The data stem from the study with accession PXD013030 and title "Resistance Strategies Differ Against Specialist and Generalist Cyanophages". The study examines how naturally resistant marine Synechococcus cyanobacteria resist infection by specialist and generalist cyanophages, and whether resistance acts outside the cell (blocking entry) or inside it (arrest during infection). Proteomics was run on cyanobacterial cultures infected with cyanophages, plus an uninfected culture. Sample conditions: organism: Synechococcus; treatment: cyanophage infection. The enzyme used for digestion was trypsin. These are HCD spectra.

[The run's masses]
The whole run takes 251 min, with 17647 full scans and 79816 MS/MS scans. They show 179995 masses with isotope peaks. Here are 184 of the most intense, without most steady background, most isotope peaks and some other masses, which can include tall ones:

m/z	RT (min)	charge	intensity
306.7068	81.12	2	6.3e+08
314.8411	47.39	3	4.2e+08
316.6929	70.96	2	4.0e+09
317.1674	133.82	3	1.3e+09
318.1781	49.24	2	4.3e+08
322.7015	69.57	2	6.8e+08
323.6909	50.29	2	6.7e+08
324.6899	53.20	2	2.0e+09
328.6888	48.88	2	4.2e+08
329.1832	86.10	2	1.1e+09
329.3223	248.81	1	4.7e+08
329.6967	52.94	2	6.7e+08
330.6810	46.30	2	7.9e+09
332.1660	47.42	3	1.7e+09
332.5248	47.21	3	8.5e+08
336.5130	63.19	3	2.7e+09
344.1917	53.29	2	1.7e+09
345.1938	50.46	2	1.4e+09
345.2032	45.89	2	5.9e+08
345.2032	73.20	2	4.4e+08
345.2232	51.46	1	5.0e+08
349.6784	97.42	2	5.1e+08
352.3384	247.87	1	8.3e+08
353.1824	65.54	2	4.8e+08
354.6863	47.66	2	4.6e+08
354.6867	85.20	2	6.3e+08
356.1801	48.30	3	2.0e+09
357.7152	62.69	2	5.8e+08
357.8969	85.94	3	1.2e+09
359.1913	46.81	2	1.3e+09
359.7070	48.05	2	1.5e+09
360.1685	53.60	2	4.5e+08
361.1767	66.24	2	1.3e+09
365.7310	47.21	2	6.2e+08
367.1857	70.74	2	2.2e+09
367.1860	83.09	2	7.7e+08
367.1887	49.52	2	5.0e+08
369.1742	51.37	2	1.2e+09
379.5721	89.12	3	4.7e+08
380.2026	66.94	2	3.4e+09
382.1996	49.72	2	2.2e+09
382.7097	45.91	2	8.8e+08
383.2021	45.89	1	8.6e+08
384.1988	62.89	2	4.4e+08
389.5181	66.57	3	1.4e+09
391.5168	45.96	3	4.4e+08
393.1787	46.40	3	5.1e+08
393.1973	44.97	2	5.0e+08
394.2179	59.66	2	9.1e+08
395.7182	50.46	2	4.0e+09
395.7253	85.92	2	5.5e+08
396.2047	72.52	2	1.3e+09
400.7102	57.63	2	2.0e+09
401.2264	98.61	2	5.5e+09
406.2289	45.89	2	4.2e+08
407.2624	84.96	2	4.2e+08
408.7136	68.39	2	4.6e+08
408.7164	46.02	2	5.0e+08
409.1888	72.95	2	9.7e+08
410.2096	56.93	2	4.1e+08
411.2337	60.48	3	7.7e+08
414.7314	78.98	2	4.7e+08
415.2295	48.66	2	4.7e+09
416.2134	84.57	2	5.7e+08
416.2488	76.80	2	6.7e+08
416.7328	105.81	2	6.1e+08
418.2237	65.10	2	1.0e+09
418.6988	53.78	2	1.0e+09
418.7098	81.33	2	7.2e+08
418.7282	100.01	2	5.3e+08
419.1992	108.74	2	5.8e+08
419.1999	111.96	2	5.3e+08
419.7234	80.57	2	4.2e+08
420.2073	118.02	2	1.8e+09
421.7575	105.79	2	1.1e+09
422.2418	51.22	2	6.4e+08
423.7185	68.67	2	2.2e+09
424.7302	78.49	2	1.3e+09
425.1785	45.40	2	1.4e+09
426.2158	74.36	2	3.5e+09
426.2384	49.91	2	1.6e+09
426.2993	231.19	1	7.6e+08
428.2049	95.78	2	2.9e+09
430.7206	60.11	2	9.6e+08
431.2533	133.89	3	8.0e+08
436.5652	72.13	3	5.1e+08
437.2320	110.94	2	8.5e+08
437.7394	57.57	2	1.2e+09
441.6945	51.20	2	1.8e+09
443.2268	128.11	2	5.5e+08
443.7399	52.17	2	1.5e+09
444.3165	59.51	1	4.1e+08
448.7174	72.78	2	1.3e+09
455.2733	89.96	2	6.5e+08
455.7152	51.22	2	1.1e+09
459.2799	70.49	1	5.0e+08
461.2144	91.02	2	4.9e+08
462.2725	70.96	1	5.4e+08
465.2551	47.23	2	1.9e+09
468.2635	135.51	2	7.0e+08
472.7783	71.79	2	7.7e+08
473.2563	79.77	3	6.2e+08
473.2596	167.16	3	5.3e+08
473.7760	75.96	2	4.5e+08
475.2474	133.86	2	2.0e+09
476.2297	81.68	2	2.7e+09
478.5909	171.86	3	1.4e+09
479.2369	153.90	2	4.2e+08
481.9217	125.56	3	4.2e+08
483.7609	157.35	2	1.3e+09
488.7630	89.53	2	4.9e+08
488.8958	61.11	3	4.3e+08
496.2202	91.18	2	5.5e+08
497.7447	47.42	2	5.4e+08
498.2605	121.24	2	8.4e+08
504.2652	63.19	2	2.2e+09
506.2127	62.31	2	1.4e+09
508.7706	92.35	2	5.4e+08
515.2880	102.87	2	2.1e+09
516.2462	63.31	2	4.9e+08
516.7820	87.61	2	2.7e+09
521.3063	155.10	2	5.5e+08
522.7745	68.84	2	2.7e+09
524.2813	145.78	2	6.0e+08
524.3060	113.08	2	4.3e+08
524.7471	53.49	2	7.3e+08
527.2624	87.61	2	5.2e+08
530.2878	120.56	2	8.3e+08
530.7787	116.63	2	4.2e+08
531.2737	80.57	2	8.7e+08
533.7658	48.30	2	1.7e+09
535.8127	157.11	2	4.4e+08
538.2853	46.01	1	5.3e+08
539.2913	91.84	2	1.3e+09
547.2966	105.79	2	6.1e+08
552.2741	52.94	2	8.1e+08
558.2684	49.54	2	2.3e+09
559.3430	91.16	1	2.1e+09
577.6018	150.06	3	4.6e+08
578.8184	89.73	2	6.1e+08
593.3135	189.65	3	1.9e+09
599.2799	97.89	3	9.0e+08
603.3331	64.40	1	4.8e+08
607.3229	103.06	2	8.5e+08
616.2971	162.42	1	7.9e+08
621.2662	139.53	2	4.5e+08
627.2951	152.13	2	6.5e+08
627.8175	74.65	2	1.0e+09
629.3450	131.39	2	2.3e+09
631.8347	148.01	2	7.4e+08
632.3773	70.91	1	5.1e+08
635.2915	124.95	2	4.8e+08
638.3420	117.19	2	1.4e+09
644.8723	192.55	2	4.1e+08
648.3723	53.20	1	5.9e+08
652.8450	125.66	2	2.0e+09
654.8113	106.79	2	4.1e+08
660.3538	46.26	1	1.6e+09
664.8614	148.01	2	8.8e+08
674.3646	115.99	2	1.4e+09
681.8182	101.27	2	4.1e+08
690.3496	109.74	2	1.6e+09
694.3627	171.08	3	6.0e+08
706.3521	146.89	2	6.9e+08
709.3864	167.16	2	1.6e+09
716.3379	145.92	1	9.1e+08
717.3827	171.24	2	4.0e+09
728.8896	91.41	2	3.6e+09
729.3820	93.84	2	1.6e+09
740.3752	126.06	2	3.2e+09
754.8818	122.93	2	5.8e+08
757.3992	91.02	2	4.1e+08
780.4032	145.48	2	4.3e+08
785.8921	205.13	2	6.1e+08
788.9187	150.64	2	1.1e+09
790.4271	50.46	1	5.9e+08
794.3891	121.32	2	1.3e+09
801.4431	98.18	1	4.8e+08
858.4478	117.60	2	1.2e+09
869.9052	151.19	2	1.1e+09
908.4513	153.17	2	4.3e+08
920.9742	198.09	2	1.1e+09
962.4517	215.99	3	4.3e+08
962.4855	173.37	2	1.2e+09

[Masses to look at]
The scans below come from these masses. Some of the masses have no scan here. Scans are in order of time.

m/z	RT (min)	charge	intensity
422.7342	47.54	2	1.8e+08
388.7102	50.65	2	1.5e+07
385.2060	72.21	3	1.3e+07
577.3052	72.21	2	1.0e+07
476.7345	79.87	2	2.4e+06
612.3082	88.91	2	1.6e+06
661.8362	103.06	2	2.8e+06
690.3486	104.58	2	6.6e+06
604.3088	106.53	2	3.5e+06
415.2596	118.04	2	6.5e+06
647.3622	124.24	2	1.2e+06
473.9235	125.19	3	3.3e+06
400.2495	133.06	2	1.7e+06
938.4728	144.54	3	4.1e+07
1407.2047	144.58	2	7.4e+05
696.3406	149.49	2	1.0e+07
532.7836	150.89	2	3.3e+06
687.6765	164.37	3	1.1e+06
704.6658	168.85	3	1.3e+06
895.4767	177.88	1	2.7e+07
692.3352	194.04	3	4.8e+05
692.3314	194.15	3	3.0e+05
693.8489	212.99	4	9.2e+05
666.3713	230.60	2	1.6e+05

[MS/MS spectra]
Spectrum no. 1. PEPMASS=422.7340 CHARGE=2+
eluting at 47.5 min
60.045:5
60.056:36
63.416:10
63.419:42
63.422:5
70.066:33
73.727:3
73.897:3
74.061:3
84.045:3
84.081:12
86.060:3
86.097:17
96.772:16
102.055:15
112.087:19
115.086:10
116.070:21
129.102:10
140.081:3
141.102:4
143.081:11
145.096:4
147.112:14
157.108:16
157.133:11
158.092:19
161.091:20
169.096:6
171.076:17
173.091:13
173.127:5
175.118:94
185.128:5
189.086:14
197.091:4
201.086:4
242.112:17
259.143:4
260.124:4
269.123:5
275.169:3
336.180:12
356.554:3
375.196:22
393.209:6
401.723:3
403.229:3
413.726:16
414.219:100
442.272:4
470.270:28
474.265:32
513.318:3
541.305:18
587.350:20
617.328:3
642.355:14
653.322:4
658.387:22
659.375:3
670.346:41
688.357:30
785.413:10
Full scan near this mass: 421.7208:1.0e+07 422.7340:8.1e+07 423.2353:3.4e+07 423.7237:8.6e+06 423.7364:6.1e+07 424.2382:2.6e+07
Fragment annotation:
y1 +R 175.118
y3 +AE 375.196
y5 +IE 617.328
y6 +A 688.357
b4 470.270
b5 +A 541.305
b6 +E 670.346
y1-H2O 157.108
y1-NH3 158.092
b6-NH3 653.322
a4 442.272
a6 642.355
parent-H2O^2+ 413.726
parent-NH3^2+ 414.219
int(AI-CO) 157.133
int(EA-CO) 173.091
int(AI) 185.128
int(EA) 201.086
imm(E-H2O) 84.045
imm(L/I) 86.097
imm(E) 102.055
imm(R-NH3) 112.087
Peptide call: RAIEAER
ID confidence: very strong

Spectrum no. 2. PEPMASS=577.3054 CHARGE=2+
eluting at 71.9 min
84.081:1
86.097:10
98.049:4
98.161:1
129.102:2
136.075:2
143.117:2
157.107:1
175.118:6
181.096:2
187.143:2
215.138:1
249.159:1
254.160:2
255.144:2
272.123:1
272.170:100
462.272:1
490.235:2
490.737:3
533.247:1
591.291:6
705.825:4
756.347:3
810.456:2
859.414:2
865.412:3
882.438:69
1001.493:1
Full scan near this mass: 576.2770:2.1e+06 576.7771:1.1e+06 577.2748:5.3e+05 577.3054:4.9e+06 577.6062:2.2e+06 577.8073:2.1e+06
Fragment annotation:
y1 +R 175.118
y2 +P 272.170
b8 882.438
y1-H2O 157.107
y2-H2O 254.160
y2-NH3 255.144
y9-NH3^2+ 490.737
b8-NH3 865.412
imm(L/I) 86.097
Peptide call: RQSANPLDPR
ID confidence: weak

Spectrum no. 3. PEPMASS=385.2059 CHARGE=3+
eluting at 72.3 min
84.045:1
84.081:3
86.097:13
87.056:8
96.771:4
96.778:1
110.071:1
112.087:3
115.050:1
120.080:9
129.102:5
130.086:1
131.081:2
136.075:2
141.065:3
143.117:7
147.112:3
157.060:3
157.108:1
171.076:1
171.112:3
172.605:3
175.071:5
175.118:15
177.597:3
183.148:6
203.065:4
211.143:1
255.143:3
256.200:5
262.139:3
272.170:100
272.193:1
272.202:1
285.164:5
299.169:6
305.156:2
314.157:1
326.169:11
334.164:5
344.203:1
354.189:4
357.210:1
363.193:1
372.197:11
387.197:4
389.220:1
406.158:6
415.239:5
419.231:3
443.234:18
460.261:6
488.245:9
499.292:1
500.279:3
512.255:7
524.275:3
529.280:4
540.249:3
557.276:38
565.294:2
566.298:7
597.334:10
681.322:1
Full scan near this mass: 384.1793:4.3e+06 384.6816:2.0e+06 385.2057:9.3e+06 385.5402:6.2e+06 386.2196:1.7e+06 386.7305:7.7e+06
Fragment annotation:
y1 +R 175.118
y2 +P 272.170
y3 +D 387.197
y4 +L 500.279
y5 +P 597.334
y5^2+ 299.169
b2 +RQ 285.164
b3 +S 372.197
b4 +A 443.234
b5 +N 557.276
y1-H2O 157.108
y2-NH3 255.143
b3-H2O 354.189
b3-H2O^2+ 177.597
b5-NH3 540.249
a3 344.203
a4 415.239
a5 529.280
int(PL-CO) 183.148
int(PL) 211.143
int(PLD) 326.169
imm(Q-NH3) 84.045
imm(L/I) 86.097
imm(N) 87.056
imm(R-NH3) 112.087
Peptide call: RQSANPLDPR
ID confidence: very strong

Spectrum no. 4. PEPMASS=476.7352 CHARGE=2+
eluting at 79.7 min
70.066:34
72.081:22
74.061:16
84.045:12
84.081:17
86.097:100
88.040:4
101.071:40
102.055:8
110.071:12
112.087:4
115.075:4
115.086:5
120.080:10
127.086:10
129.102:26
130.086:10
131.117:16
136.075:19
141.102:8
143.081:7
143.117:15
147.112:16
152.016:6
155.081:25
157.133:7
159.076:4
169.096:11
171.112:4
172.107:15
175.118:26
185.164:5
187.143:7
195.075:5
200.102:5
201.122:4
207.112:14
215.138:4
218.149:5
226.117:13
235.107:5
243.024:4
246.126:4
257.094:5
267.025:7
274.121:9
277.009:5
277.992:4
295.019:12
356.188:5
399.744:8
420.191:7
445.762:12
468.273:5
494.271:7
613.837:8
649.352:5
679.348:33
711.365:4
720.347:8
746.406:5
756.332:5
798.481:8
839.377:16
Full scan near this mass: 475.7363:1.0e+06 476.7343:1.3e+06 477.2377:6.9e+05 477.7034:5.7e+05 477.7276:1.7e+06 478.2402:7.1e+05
Fragment annotation:
y1 +R 175.118
y4 +FAT 494.271
y6 +GQ 679.348
y7 +C[Carbamidomethyl] 839.377
y7^2+ 420.191
b2 +IC[Carbamidomethyl] 274.121
a2 246.126
imm(T) 74.061
imm(Q-NH3) 84.045
imm(L/I) 86.097
imm(Q) 101.071
imm(R-NH3) 112.087
imm(F) 120.080
Peptide call: IC[Carbamidomethyl]GQFATR
ID confidence: strong

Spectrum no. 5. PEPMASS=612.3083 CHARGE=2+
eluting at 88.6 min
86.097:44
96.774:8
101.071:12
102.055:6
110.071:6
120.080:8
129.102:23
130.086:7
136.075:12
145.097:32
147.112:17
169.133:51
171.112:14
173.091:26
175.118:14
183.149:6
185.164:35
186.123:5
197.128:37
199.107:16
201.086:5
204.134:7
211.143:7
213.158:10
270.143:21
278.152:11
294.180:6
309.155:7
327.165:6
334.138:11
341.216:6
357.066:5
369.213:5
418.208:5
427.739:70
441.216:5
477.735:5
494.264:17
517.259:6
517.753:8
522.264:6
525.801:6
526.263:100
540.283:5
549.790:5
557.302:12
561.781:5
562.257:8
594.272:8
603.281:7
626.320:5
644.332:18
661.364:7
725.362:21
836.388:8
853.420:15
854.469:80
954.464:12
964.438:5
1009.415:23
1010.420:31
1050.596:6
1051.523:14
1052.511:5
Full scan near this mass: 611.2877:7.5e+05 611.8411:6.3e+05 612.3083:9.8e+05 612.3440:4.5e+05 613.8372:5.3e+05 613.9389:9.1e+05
Fragment annotation:
y1 +K 147.112
y2 +F 294.180
y3 +M[Oxidation] 441.216
y4 +V 540.283
y6 +GQ 725.362
y7 +Q 853.420
y8 +T 954.464
y8^2+ 477.735
y9 +P 1051.523
y9^2+ 526.263
y10^2+ +A 561.781
b2 +TA 173.091
b3 +P 270.143
y1-H2O 129.102
y1-NH3 130.086
y6-CH4SO 661.364
y7-NH3 836.388
y9-CH4SO^2+ 494.264
y9-H2O^2+ 517.259
y9-NH3^2+ 517.753
a2 145.097
int(PTQ-H2O) 309.155
int(PTQ) 327.165
imm(Q) 101.071
imm(F) 120.080
Peptide call: TAPTQGQVM[Oxidation]FK
ID confidence: very strong

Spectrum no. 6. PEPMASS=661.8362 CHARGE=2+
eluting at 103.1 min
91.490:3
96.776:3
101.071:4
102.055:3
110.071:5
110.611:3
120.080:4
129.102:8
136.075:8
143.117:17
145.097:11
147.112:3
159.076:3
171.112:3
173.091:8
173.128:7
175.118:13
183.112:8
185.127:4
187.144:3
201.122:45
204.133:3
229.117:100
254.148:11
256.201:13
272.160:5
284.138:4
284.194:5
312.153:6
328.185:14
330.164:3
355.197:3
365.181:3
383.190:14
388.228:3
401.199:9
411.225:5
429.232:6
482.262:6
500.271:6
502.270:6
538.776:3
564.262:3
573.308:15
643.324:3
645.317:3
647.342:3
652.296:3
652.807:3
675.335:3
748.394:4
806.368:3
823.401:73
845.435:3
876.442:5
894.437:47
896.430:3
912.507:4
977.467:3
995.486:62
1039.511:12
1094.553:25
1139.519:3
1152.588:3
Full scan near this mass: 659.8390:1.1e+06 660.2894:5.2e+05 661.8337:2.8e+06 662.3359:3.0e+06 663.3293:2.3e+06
Fragment annotation:
y1 +R 175.118
y3 +NV 388.228
y4 +N 502.270
y5 +A 573.308
y7 +YS 823.401
y8 +A 894.437
y9 +T 995.486
y10 +V 1094.553
b2 +VE 229.117
b3 +V 328.185
b4 +T 429.232
b5 +A 500.271
y7-NH3 806.368
y9-H2O 977.467
y10-H2O^2+ 538.776
b4-H2O 411.225
b5-H2O 482.262
b6-H2O 645.317
a2 201.122
int(TA-CO) 145.097
int(SA) 159.076
int(TA) 173.091
int(VTA-H2O) 254.148
int(VTA) 272.160
int(EVT-H2O) 312.153
int(EVT) 330.164
int(EVTA) 401.199
imm(E) 102.055
imm(Y) 136.075
Peptide call: VEVTAYSANNVR
ID confidence: very strong

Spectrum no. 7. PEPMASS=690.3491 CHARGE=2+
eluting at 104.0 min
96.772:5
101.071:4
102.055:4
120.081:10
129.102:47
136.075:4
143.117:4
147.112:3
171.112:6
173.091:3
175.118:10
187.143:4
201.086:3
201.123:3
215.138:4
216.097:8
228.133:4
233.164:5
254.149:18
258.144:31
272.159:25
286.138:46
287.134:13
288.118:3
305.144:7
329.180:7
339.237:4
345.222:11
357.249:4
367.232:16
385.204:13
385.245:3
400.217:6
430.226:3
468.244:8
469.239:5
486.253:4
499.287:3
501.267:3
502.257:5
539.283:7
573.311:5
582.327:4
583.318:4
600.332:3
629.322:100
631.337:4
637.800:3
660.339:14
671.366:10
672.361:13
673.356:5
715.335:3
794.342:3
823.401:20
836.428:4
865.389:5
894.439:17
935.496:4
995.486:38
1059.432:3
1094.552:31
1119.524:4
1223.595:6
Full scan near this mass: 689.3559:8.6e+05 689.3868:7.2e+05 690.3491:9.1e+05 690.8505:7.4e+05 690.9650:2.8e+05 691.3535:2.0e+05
Relative to scan 6, the neutral mass is about 57.03 Da heavier. The peaks in common include scan 6's y1, y5, y7, y8, y9 and y10. Moved by the same mass: that scan's b2 to 286.138, b3 to 385.204, b4 to 486.253.
Fragment annotation:
y1 +R 175.118
y5 573.311
y6 +S 660.339
y7 +Y 823.401
y8 +A 894.439
y9 +T 995.486
y10 +V 1094.552
y11 +E 1223.595
b2 +[Carbamidomethyl]-VE 286.138
b3 +V 385.204
b4 +T 486.253
b4-H2O 468.244
b5-H2O 539.283
a1 129.102
a2 258.144
int(TA) 173.091
int(VT) 201.123
int(VTA-H2O) 254.149
int(VTA) 272.159
imm(E) 102.055
imm(Y) 136.075
Peptide call: [Carbamidomethyl]-VEVTAYSANNVR
ID confidence: strong

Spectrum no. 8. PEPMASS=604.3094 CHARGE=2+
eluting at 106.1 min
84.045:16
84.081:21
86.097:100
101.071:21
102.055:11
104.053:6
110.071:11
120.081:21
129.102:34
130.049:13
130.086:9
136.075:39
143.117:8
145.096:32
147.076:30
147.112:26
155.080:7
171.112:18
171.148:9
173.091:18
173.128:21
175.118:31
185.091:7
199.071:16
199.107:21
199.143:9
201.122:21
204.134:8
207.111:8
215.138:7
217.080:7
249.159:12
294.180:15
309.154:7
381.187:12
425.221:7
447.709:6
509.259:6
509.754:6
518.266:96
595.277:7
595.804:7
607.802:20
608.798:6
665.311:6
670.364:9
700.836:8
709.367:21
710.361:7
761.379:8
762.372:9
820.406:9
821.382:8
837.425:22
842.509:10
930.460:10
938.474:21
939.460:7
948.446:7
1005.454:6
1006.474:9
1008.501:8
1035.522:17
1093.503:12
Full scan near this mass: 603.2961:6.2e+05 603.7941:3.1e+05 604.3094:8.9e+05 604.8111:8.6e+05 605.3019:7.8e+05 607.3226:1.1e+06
Against scan 5, the neutral mass is about 16.00 Da lighter. The peaks in common include scan 5's b2, y1 and y2. Shifted by that mass: that scan's y3 to 425.221, y6 to 709.367, y7 to 837.425, y8 to 938.474, y9 to 1035.522.
Fragment annotation:
y1 +K 147.112
y2 +F 294.180
y3 +M 425.221
y6 +GQV 709.367
y7 +Q 837.425
y8 +T 938.474
y9 +P 1035.522
y9^2+ 518.266
b2 +TA 173.091
y1-H2O 129.102
y1-NH3 130.086
y7-NH3 820.406
y9-H2O^2+ 509.259
y9-NH3^2+ 509.754
b2-H2O 155.080
a2 145.096
imm(Q-NH3) 84.045
imm(K-NH3) 84.081
imm(Q) 101.071
imm(M) 104.053
imm(F) 120.081
Peptide call: TAPTQGQVMFK
ID confidence: very strong

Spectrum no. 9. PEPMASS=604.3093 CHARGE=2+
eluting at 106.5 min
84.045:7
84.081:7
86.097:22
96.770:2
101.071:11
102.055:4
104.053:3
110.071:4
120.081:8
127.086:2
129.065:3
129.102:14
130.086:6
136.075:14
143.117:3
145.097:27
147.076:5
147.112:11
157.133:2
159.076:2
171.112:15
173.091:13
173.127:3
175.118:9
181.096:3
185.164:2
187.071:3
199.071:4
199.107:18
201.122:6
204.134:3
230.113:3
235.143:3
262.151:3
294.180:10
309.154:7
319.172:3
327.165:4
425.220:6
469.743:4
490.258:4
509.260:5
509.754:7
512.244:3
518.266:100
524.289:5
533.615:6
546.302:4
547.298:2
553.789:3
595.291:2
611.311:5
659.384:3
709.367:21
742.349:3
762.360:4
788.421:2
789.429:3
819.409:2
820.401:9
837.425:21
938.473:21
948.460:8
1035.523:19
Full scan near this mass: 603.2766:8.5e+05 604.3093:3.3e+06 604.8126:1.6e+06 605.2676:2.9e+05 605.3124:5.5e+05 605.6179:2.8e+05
The same precursor as scan 8 and at about the same time. Recurring here: scan 8's y1, y2, y3, y6, y7, y8, y9 and y9^2+.
Fragment annotation:
y1 +K 147.112
y2 +F 294.180
y3 +M 425.220
y4 +V 524.289
y6 +GQ 709.367
y7 +Q 837.425
y8 +T 938.473
y8^2+ 469.743
y9 +P 1035.523
y9^2+ 518.266
y10^2+ +A 553.789
b2 +TA 173.091
y1-H2O 129.102
y1-NH3 130.086
y7-NH3 820.401
y9-H2O^2+ 509.260
y9-NH3^2+ 509.754
a2 145.097
int(PT-CO) 171.112
int(PT-H2O) 181.096
int(PT) 199.107
int(TQ) 230.113
int(PTQ-H2O) 309.154
int(PTQ) 327.165
int(PTQGQ) 512.244
int(PTQGQV) 611.311
imm(Q-NH3) 84.045
imm(K-NH3) 84.081
imm(Q) 101.071
imm(M) 104.053
imm(F) 120.081
Peptide call: TAPTQGQVMFK
ID confidence: very strong

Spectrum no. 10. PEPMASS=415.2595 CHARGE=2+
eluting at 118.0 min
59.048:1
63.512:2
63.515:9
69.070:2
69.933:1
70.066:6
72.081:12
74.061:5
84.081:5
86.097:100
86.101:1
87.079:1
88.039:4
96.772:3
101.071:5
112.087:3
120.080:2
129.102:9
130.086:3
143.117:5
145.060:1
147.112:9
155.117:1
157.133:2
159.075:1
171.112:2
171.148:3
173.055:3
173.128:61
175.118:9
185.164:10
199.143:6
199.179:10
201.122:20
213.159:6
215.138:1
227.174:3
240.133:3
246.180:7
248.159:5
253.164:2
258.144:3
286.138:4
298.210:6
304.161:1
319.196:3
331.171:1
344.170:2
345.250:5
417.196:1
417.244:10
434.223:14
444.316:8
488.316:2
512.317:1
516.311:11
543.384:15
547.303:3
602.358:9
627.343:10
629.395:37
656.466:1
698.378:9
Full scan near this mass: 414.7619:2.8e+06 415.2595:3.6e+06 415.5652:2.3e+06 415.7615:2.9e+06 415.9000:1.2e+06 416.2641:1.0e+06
Fragment annotation:
y1 +R 175.118
y2 +E 304.161
y3 +L 417.244
y4 +V 516.311
y5 +L 629.395
b2 +TV 201.122
a1 74.061
a2 173.128
int(VL-CO) 185.164
int(VL) 213.159
imm(V) 72.081
imm(L/I) 86.097
imm(R-NH3) 112.087
Peptide call: TVLVLER
ID confidence: very strong

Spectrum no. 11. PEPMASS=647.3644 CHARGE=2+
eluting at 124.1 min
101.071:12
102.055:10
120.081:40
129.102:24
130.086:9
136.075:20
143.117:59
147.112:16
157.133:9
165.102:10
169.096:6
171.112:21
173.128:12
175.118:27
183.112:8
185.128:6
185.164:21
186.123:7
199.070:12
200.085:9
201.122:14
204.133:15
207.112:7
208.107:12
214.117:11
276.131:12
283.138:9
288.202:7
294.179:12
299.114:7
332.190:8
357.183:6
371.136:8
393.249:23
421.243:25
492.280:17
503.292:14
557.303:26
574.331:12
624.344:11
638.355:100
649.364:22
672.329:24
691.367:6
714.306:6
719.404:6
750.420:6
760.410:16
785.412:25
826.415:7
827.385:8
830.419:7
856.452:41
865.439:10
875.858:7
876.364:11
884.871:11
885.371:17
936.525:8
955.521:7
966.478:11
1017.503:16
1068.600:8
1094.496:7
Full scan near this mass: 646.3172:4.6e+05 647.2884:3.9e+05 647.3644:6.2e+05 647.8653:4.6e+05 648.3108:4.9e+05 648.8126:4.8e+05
Fragment annotation:
y1 +K 147.112
y2 +G 204.133
y4 +GA 332.190
y7 +GPA 557.303
y8 +D 672.329
y9 +I 785.412
y10 +A 856.452
y11 +V 955.521
y12 +L 1068.600
y1-H2O 129.102
y1-NH3 130.086
y2-H2O 186.123
b2-H2O 208.107
b4-NH3 421.243
b5-NH3 492.280
b7-H2O 719.404
a1 101.071
parent-H2O^2+ 638.355
int(GPAG) 283.138
Peptide call: QPLVAIDGPAGAGK
ID confidence: strong

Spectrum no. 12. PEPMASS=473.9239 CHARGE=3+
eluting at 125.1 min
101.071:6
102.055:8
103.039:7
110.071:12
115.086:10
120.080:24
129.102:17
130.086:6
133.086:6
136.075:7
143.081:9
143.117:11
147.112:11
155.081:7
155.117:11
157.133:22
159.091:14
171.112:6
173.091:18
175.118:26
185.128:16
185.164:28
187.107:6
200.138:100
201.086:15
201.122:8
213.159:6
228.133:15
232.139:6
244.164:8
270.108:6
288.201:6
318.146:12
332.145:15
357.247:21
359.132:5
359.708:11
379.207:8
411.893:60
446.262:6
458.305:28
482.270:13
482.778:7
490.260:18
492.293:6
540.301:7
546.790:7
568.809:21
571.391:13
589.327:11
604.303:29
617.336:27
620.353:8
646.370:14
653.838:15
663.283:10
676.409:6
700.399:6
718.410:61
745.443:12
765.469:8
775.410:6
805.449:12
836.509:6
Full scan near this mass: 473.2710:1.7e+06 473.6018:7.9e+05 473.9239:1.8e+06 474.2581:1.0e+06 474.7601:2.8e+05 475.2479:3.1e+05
Fragment annotation:
y1 +R 175.118
y2 +G 232.139
y3 +F 379.207
y4 +L 492.293
y5 +Q 620.353
y8^2+ +SAK[Carbamidomethyl] 482.270
y9^2+ +E 546.790
y10^2+ +D 604.303
y11^2+ +V 653.838
b2 +IV 213.159
a2 185.164
imm(Q) 101.071
imm(E) 102.055
imm(F) 120.080
Peptide call: IVDESAK[Carbamidomethyl]QLFGR
ID confidence: moderate

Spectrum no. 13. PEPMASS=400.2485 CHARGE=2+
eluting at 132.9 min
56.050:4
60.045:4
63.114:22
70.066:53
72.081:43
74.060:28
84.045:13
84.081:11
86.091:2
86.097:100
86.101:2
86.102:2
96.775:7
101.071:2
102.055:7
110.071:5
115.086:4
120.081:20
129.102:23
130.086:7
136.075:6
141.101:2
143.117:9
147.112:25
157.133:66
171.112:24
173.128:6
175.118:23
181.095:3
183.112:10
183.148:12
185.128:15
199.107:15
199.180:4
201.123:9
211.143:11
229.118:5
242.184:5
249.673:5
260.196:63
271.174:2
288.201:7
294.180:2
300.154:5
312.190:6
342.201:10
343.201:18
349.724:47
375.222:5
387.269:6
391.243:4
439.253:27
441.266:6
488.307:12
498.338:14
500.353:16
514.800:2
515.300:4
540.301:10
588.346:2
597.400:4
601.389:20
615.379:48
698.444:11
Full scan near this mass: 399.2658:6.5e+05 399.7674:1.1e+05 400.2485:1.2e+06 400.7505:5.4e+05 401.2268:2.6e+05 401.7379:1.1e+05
Fragment annotation:
y1 +K 147.112
y2 +I 260.196
y3 +D 375.222
y4 +L 488.307
y5 +L 601.389
y6 +P 698.444
y6^2+ 349.724
b2 +TP 199.107
b3 +L 312.190
b5 +LD 540.301
y1-H2O 129.102
y1-NH3 130.086
y2-H2O 242.184
b2-H2O 181.095
b3-H2O 294.180
a1 74.060
a2 171.112
parent-H2O^2+ 391.243
int(PL-CO) 183.148
int(LD-CO) 201.123
int(PL) 211.143
int(LD) 229.118
int(LLD) 342.201
int(PLLD) 439.253
imm(P) 70.066
imm(K-NH3) 84.081
imm(L/I) 86.097
Peptide call: TPLLDIK
ID confidence: very strong

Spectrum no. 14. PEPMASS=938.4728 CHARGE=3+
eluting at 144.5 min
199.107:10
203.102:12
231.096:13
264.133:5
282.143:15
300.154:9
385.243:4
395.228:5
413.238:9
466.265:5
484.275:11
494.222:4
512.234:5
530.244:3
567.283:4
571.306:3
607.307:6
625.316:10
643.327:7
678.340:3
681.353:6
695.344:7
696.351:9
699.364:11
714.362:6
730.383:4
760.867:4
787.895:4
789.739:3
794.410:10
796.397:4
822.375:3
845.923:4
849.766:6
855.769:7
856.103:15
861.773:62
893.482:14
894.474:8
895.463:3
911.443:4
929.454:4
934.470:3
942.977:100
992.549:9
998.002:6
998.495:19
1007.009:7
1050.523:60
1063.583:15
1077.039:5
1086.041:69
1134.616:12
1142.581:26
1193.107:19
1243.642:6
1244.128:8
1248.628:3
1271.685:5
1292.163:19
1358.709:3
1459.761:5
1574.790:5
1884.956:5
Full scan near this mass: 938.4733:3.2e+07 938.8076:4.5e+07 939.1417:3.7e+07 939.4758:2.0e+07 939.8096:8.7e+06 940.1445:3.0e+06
Fragment annotation:
y4 567.283
y5 +Q 695.344
y6 +V 794.410
y7 +V 893.482
y8 +V 992.549
y9 +A 1063.583
y10 +A 1134.616
y11 +H 1271.685
y12 +S 1358.709
y13 +T 1459.761
y13^2+ 730.383
y14 +D 1574.790
y14^2+ 787.895
y17 +PNV 1884.956
y17^2+ 942.977
y18^2+ +Q 1007.009
y19^2+ +S 1050.523
y20^2+ +A 1086.041
y21^2+ +L 1142.581
y22^2+ +T 1193.107
y23^2+ +T 1243.642
y24^2+ +P 1292.163
y24^3+ 861.773
b2 +TE 231.096
b5 +PTT 530.244
b6 +L 643.327
b7 +A 714.362
b9 +SQ 929.454
y17-NH3^2+ 934.470
y18-H2O^2+ 998.002
y18-NH3^2+ 998.495
y20-H2O^2+ 1077.039
b5-H2O 512.234
b6-H2O 625.316
b7-H2O 696.351
a2 203.102
a3 300.154
int(PT) 199.107
int(PTTL) 413.238
int(PTTLA) 484.275
int(PTTLAS) 571.306
Peptide call: TEPTTLASQPNVDTSHAAVVVQQTYR
ID confidence: very strong

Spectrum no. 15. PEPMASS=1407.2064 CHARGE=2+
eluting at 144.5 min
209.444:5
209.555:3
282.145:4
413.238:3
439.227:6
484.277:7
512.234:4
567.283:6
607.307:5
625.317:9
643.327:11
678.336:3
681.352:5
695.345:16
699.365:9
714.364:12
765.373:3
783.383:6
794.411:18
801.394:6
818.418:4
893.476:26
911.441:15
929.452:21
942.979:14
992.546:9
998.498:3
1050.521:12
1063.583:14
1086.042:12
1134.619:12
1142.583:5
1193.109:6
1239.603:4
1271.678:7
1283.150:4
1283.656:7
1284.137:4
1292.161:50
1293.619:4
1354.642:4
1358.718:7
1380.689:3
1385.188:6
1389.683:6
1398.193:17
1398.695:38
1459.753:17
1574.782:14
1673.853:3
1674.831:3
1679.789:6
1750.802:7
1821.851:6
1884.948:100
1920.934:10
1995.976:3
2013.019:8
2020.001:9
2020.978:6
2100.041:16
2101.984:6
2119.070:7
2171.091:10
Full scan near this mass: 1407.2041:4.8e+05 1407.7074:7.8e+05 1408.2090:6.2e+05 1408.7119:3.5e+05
The same neutral mass as scan 14, at another charge and at about the same time. The peaks in common include that scan's y14, y17, y17^2+, y19^2+, y20^2+, y21^2+, y22^2+ and y24^2+.
Fragment annotation:
y3 +TYR 439.227
y4 +Q 567.283
y5 +Q 695.345
y6 +V 794.411
y7 +V 893.476
y8 +V 992.546
y9 +A 1063.583
y10 +A 1134.619
y11 +H 1271.678
y12 +S 1358.718
y13 +T 1459.753
y14 +D 1574.782
y15 +V 1673.853
y17 +PN 1884.948
y17^2+ 942.979
y18 +Q 2013.019
y19 +S 2100.041
y19^2+ 1050.521
y20 +A 2171.091
y20^2+ 1086.042
y21^2+ +L 1142.583
y22^2+ +T 1193.109
y24^2+ +PT 1292.161
b6 643.327
b7 +A 714.364
b8 +S 801.394
b9 +Q 929.452
b12 +PNV 1239.603
b13 +D 1354.642
b16 +TSH 1679.789
b17 +A 1750.802
b18 +A 1821.851
b18^2+ 911.441
b19 +V 1920.934
b20 +V 2020.001
b21 +V 2119.070
y18-NH3 1995.976
y18-NH3^2+ 998.498
y24-H2O^2+ 1283.150
y24-NH3^2+ 1283.656
b5-H2O 512.234
b6-H2O 625.317
b8-H2O 783.383
parent-H2O^2+ 1398.193
parent-NH3^2+ 1398.695
int(PTTL) 413.238
int(PTTLA) 484.277
Peptide call: TEPTTLASQPNVDTSHAAVVVQQTYR
ID confidence: very strong

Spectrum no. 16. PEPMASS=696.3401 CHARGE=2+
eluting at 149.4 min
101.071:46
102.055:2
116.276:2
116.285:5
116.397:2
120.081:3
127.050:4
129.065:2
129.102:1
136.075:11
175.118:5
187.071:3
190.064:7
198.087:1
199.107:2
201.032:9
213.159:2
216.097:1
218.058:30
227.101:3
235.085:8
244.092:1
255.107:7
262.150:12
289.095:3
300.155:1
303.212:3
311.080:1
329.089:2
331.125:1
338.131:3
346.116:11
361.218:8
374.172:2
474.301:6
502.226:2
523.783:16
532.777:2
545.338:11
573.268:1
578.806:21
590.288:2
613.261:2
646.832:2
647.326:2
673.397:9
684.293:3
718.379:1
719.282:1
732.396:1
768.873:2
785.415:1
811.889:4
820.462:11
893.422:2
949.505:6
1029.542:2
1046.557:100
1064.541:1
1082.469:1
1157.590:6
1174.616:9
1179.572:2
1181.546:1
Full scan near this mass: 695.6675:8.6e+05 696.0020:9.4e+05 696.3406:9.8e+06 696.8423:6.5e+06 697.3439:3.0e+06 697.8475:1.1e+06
Fragment annotation:
y1 +R 175.118
y2 +S 262.150
y3 +V 361.218
y4 +L 474.301
y5 +A 545.338
y6 +Q 673.397
y7 +F 820.462
y8 +E 949.505
y9 +P 1046.557
y9^2+ 523.783
y10 +Q 1174.616
b2 +GC[Carbamidomethyl] 218.058
b3 +Q 346.116
b6 +PEF 719.282
y10-NH3 1157.590
y10-H2O^2+ 578.806
b3-NH3 329.089
a2 190.064
int(PE-CO) 199.107
int(LV) 213.159
int(PE) 227.101
int(C[Carbamidomethyl]Q) 289.095
int(PEF) 374.172
int(QPEF) 502.226
int(PEFQA) 573.268
imm(Q) 101.071
imm(E) 102.055
imm(F) 120.081
Peptide call: GC[Carbamidomethyl]QPEFQALVSR
ID confidence: very strong

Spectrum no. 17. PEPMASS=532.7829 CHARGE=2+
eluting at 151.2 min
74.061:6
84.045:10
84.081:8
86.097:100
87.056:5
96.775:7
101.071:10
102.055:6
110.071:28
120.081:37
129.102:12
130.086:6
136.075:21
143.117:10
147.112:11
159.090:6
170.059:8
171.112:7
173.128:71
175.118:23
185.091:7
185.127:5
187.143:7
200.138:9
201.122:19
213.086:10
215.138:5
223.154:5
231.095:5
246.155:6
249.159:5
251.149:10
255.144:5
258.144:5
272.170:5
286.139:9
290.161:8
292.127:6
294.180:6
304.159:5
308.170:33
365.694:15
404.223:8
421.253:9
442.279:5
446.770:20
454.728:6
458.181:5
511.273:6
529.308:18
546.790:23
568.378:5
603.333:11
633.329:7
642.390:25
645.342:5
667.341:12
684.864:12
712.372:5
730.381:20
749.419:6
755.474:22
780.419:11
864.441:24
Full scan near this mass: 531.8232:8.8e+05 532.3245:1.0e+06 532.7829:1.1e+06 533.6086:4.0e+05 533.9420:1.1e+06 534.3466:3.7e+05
Fragment annotation:
y1 +K 147.112
y2 +F 294.180
y6 749.419
y7 +D 864.441
b2 +SL 201.122
y1-H2O 129.102
y1-NH3 130.086
a2 173.128
imm(Q-NH3) 84.045
imm(K-NH3) 84.081
imm(L/I) 86.097
imm(Q) 101.071
imm(F) 120.081
Peptide call: SLDDQVLFK
ID confidence: very strong

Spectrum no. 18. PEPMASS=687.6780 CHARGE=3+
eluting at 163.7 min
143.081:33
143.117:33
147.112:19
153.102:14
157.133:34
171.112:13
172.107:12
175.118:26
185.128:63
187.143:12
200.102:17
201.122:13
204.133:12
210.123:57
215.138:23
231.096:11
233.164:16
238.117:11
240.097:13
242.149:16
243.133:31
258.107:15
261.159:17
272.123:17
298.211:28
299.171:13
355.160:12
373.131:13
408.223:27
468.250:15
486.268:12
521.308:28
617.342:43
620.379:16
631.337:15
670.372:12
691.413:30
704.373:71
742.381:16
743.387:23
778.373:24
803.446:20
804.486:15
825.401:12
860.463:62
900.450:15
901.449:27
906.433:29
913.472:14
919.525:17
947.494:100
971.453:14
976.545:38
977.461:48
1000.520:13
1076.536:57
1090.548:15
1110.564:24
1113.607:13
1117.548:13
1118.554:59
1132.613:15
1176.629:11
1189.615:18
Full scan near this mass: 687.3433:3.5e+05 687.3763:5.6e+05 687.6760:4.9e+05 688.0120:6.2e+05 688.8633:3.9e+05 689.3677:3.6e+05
Fragment annotation:
y1 +K 147.112
y5 631.337
y6 +M[Oxidation] 778.373
y7 +Q 906.433
y8 +A 977.461
y9 +I 1090.548
b2 +AA 143.081
b3 +E 272.123
y8-CH4SO 913.472
b4-H2O 355.160
b8-H2O 825.401
Peptide call: AAETLIDEQIAQM[Oxidation]DQQLK
ID confidence: strong
Probably mixed in: ALLESGVSPMTLR (2+, m/z 687.38): y1 175.118, b2 185.128, b3 298.211, y5 617.342, b7 670.372, y6 704.373, y7 803.446, y8 860.463, y9 947.494, y10 1076.536, y11 1189.615

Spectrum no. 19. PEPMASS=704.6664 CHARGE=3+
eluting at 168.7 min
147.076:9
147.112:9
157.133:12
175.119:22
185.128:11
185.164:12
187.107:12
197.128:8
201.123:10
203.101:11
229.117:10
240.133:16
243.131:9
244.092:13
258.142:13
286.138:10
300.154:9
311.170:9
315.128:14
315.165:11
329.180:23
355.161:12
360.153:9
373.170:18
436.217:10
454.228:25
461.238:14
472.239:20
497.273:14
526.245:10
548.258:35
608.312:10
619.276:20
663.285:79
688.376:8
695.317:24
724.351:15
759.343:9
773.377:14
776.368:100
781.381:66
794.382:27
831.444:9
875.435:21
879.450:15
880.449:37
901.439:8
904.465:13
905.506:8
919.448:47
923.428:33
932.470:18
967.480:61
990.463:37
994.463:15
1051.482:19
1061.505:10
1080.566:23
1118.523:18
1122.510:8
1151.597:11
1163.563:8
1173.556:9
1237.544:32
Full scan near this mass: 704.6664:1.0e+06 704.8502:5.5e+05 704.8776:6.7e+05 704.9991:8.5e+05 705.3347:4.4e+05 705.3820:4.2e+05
Fragment annotation:
y1 +R 175.119
y4 +NQM 548.258
y5 +D 663.285
y6 +L 776.368
y7 +V 875.435
y8 +D 990.463
y9 +A 1061.505
y10 +G 1118.523
b5 695.317
b6 +V 794.382
b7 +E 923.428
b8 +A 994.463
b9 +G 1051.482
b9^2+ 526.245
b10 +A 1122.510
b11 +D 1237.544
b11^2+ 619.276
y6-NH3 759.343
int(VE-CO) 201.123
int(VE) 229.117
int(GAD) 244.092
int(ADV) 286.138
int(VEA) 300.154
int(AGAD) 315.128
Peptide call: YRDM[Oxidation]LVEAGADVLDNQMR
ID confidence: very strong
Probably mixed in: GSIALSVGGSYELR (2+, m/z 704.88): b3 258.142, b4 329.180, y7 781.381, y8 880.449, y9 967.480, y10 1080.566, y11 1151.597

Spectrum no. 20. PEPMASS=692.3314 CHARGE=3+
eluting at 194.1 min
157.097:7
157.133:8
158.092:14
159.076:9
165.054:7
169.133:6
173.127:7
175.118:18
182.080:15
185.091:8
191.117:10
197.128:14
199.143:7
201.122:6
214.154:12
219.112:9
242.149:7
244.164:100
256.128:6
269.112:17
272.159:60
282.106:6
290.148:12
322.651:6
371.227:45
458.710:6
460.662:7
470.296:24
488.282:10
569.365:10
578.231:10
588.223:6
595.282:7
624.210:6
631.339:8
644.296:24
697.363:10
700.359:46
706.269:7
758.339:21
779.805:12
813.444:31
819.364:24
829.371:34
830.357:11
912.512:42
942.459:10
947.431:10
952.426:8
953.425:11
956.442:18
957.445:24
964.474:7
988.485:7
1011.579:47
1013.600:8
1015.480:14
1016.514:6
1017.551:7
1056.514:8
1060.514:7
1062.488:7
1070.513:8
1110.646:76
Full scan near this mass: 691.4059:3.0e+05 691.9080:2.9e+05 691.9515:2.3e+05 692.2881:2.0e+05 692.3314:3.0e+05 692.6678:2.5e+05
Fragment annotation:
y1 +R 175.118
y5 644.296
y5^2+ 322.651
y6 +N 758.339
y7 +A 829.371
y8 +I 942.459
y10 +GA 1070.513
b2 +AF 219.112
b3 +A 290.148
b11 1062.488
y1-NH3 158.092
a2 191.117
Peptide call: AFAAMAELEAGAIANPDEQR
ID confidence: strong

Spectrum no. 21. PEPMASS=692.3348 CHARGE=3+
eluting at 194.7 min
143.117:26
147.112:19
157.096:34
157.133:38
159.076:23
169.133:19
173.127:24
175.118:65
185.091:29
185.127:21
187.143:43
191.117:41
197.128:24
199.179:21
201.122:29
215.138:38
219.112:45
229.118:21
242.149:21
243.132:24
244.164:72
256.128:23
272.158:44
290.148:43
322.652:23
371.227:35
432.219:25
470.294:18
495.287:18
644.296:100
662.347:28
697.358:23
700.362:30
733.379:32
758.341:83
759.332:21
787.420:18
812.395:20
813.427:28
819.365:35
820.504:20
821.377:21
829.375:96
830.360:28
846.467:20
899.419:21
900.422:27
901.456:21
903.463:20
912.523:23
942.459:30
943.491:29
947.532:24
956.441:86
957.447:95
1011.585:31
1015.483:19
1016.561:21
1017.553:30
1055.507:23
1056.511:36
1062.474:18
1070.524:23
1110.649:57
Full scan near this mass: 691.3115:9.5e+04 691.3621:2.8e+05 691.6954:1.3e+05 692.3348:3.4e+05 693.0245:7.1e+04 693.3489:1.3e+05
Same precursor as scan 20. Shared peaks include that scan's b3, y1, y5, y5^2+, y6, y7, y8 and y10.
Fragment annotation:
y1 +R 175.118
y3 +EQ 432.219
y5 +PD 644.296
y5^2+ 322.652
y6 +N 758.341
y7 +A 829.375
y8 +I 942.459
y10 +GA 1070.524
b2 +AF 219.112
b3 +A 290.148
a2 191.117
int(GAI) 242.149
Peptide call: AFAAMAELEAGAIANPDEQR
ID confidence: very strong

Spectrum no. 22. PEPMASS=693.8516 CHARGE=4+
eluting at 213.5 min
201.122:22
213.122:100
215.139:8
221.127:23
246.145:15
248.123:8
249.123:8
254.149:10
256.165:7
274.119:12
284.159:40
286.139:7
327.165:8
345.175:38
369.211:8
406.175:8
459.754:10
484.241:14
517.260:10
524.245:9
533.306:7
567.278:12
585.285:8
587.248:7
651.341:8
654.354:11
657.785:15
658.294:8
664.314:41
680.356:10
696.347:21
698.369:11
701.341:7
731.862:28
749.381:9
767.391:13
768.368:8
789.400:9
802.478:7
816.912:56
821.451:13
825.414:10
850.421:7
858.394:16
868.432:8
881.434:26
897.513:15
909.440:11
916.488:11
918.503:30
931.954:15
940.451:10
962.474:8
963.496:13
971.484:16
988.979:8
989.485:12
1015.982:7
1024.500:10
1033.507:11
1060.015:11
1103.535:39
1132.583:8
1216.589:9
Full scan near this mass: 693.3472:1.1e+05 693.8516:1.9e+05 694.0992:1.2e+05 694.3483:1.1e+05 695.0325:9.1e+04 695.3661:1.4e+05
Fragment annotation:
y7 825.414
y8 +H 962.474
y9 +A 1033.507
y9^2+ 517.260
y9^3+ 345.175
y10 +V 1132.583
y12^2+ +C[Carbamidomethyl]V 696.347
y13^2+ +A 731.862
y15^2+ +GL 816.912
y16^2+ +E 881.434
y17^2+ +T 931.954
y18^2+ +N 988.979
y19^2+ +A 1024.500
y20^2+ +A 1060.015
b6 654.354
y19-NH3^2+ 1015.982
b5-NH3 524.245
int(LAA) 256.165
y18^2+ M+1 989.485
Peptide call: ALQNNLAANTEGLAC[Carbamidomethyl]VVAHEAAHIER
ID confidence: strong

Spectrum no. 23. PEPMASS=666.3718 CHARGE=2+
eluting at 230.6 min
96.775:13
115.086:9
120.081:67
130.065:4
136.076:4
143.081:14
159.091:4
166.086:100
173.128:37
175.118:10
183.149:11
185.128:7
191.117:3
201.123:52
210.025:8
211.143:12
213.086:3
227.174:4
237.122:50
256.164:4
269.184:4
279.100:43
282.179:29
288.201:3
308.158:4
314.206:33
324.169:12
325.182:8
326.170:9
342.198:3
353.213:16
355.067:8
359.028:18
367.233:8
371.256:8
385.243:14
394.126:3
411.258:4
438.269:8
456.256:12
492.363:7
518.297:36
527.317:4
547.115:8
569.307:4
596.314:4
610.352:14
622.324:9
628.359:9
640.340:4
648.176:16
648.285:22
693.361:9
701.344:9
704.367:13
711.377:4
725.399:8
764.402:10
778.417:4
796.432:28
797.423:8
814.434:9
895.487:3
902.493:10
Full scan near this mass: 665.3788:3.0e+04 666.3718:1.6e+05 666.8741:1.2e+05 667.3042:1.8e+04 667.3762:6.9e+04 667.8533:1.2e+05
Fragment annotation:
y1 +F 166.086
y2 +A 237.122
y3 +A 308.158
y5 +PL 518.297
y6 +W 704.367
b2 +SL 201.123
b3 +L 314.206
b4 +A 385.243
b6 +AA 527.317
b7 +T 628.359
b4-H2O 367.233
b5-H2O 438.269
b7-H2O 610.352
b8-H2O 796.432
a2 173.128
int(AA-CO) 115.086
int(AA) 143.081
int(PL-CO) 183.149
int(LA) 185.128
int(PL) 211.143
int(LL) 227.174
int(LAA) 256.164
int(PLA) 282.179
imm(F) 120.081
imm(W) 159.091
Peptide call: SLLAAATWPLAAF
ID confidence: very strong

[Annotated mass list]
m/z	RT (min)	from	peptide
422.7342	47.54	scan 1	RAIEAER
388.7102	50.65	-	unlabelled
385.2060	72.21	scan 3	RQSANPLDPR
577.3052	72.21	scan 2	RQSANPLDPR (uncertain)
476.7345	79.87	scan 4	IC[Carbamidomethyl]GQFATR
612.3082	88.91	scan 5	TAPTQGQVM[Oxidation]FK
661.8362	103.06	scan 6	VEVTAYSANNVR
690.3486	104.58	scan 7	[Carbamidomethyl]-VEVTAYSANNVR
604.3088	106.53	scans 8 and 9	TAPTQGQVMFK
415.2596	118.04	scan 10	TVLVLER
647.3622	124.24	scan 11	QPLVAIDGPAGAGK
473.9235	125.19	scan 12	IVDESAK[Carbamidomethyl]QLFGR (uncertain)
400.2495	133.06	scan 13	TPLLDIK
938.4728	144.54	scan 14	TEPTTLASQPNVDTSHAAVVVQQTYR
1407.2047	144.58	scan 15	TEPTTLASQPNVDTSHAAVVVQQTYR
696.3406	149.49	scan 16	GC[Carbamidomethyl]QPEFQALVSR
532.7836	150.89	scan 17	SLDDQVLFK
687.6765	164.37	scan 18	AAETLIDEQIAQM[Oxidation]DQQLK
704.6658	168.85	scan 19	YRDM[Oxidation]LVEAGADVLDNQMR
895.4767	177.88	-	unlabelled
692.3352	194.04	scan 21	AFAAMAELEAGAIANPDEQR
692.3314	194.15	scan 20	AFAAMAELEAGAIANPDEQR
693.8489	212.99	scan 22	ALQNNLAANTEGLAC[Carbamidomethyl]VVAHEAAHIER
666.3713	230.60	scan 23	SLLAAATWPLAAF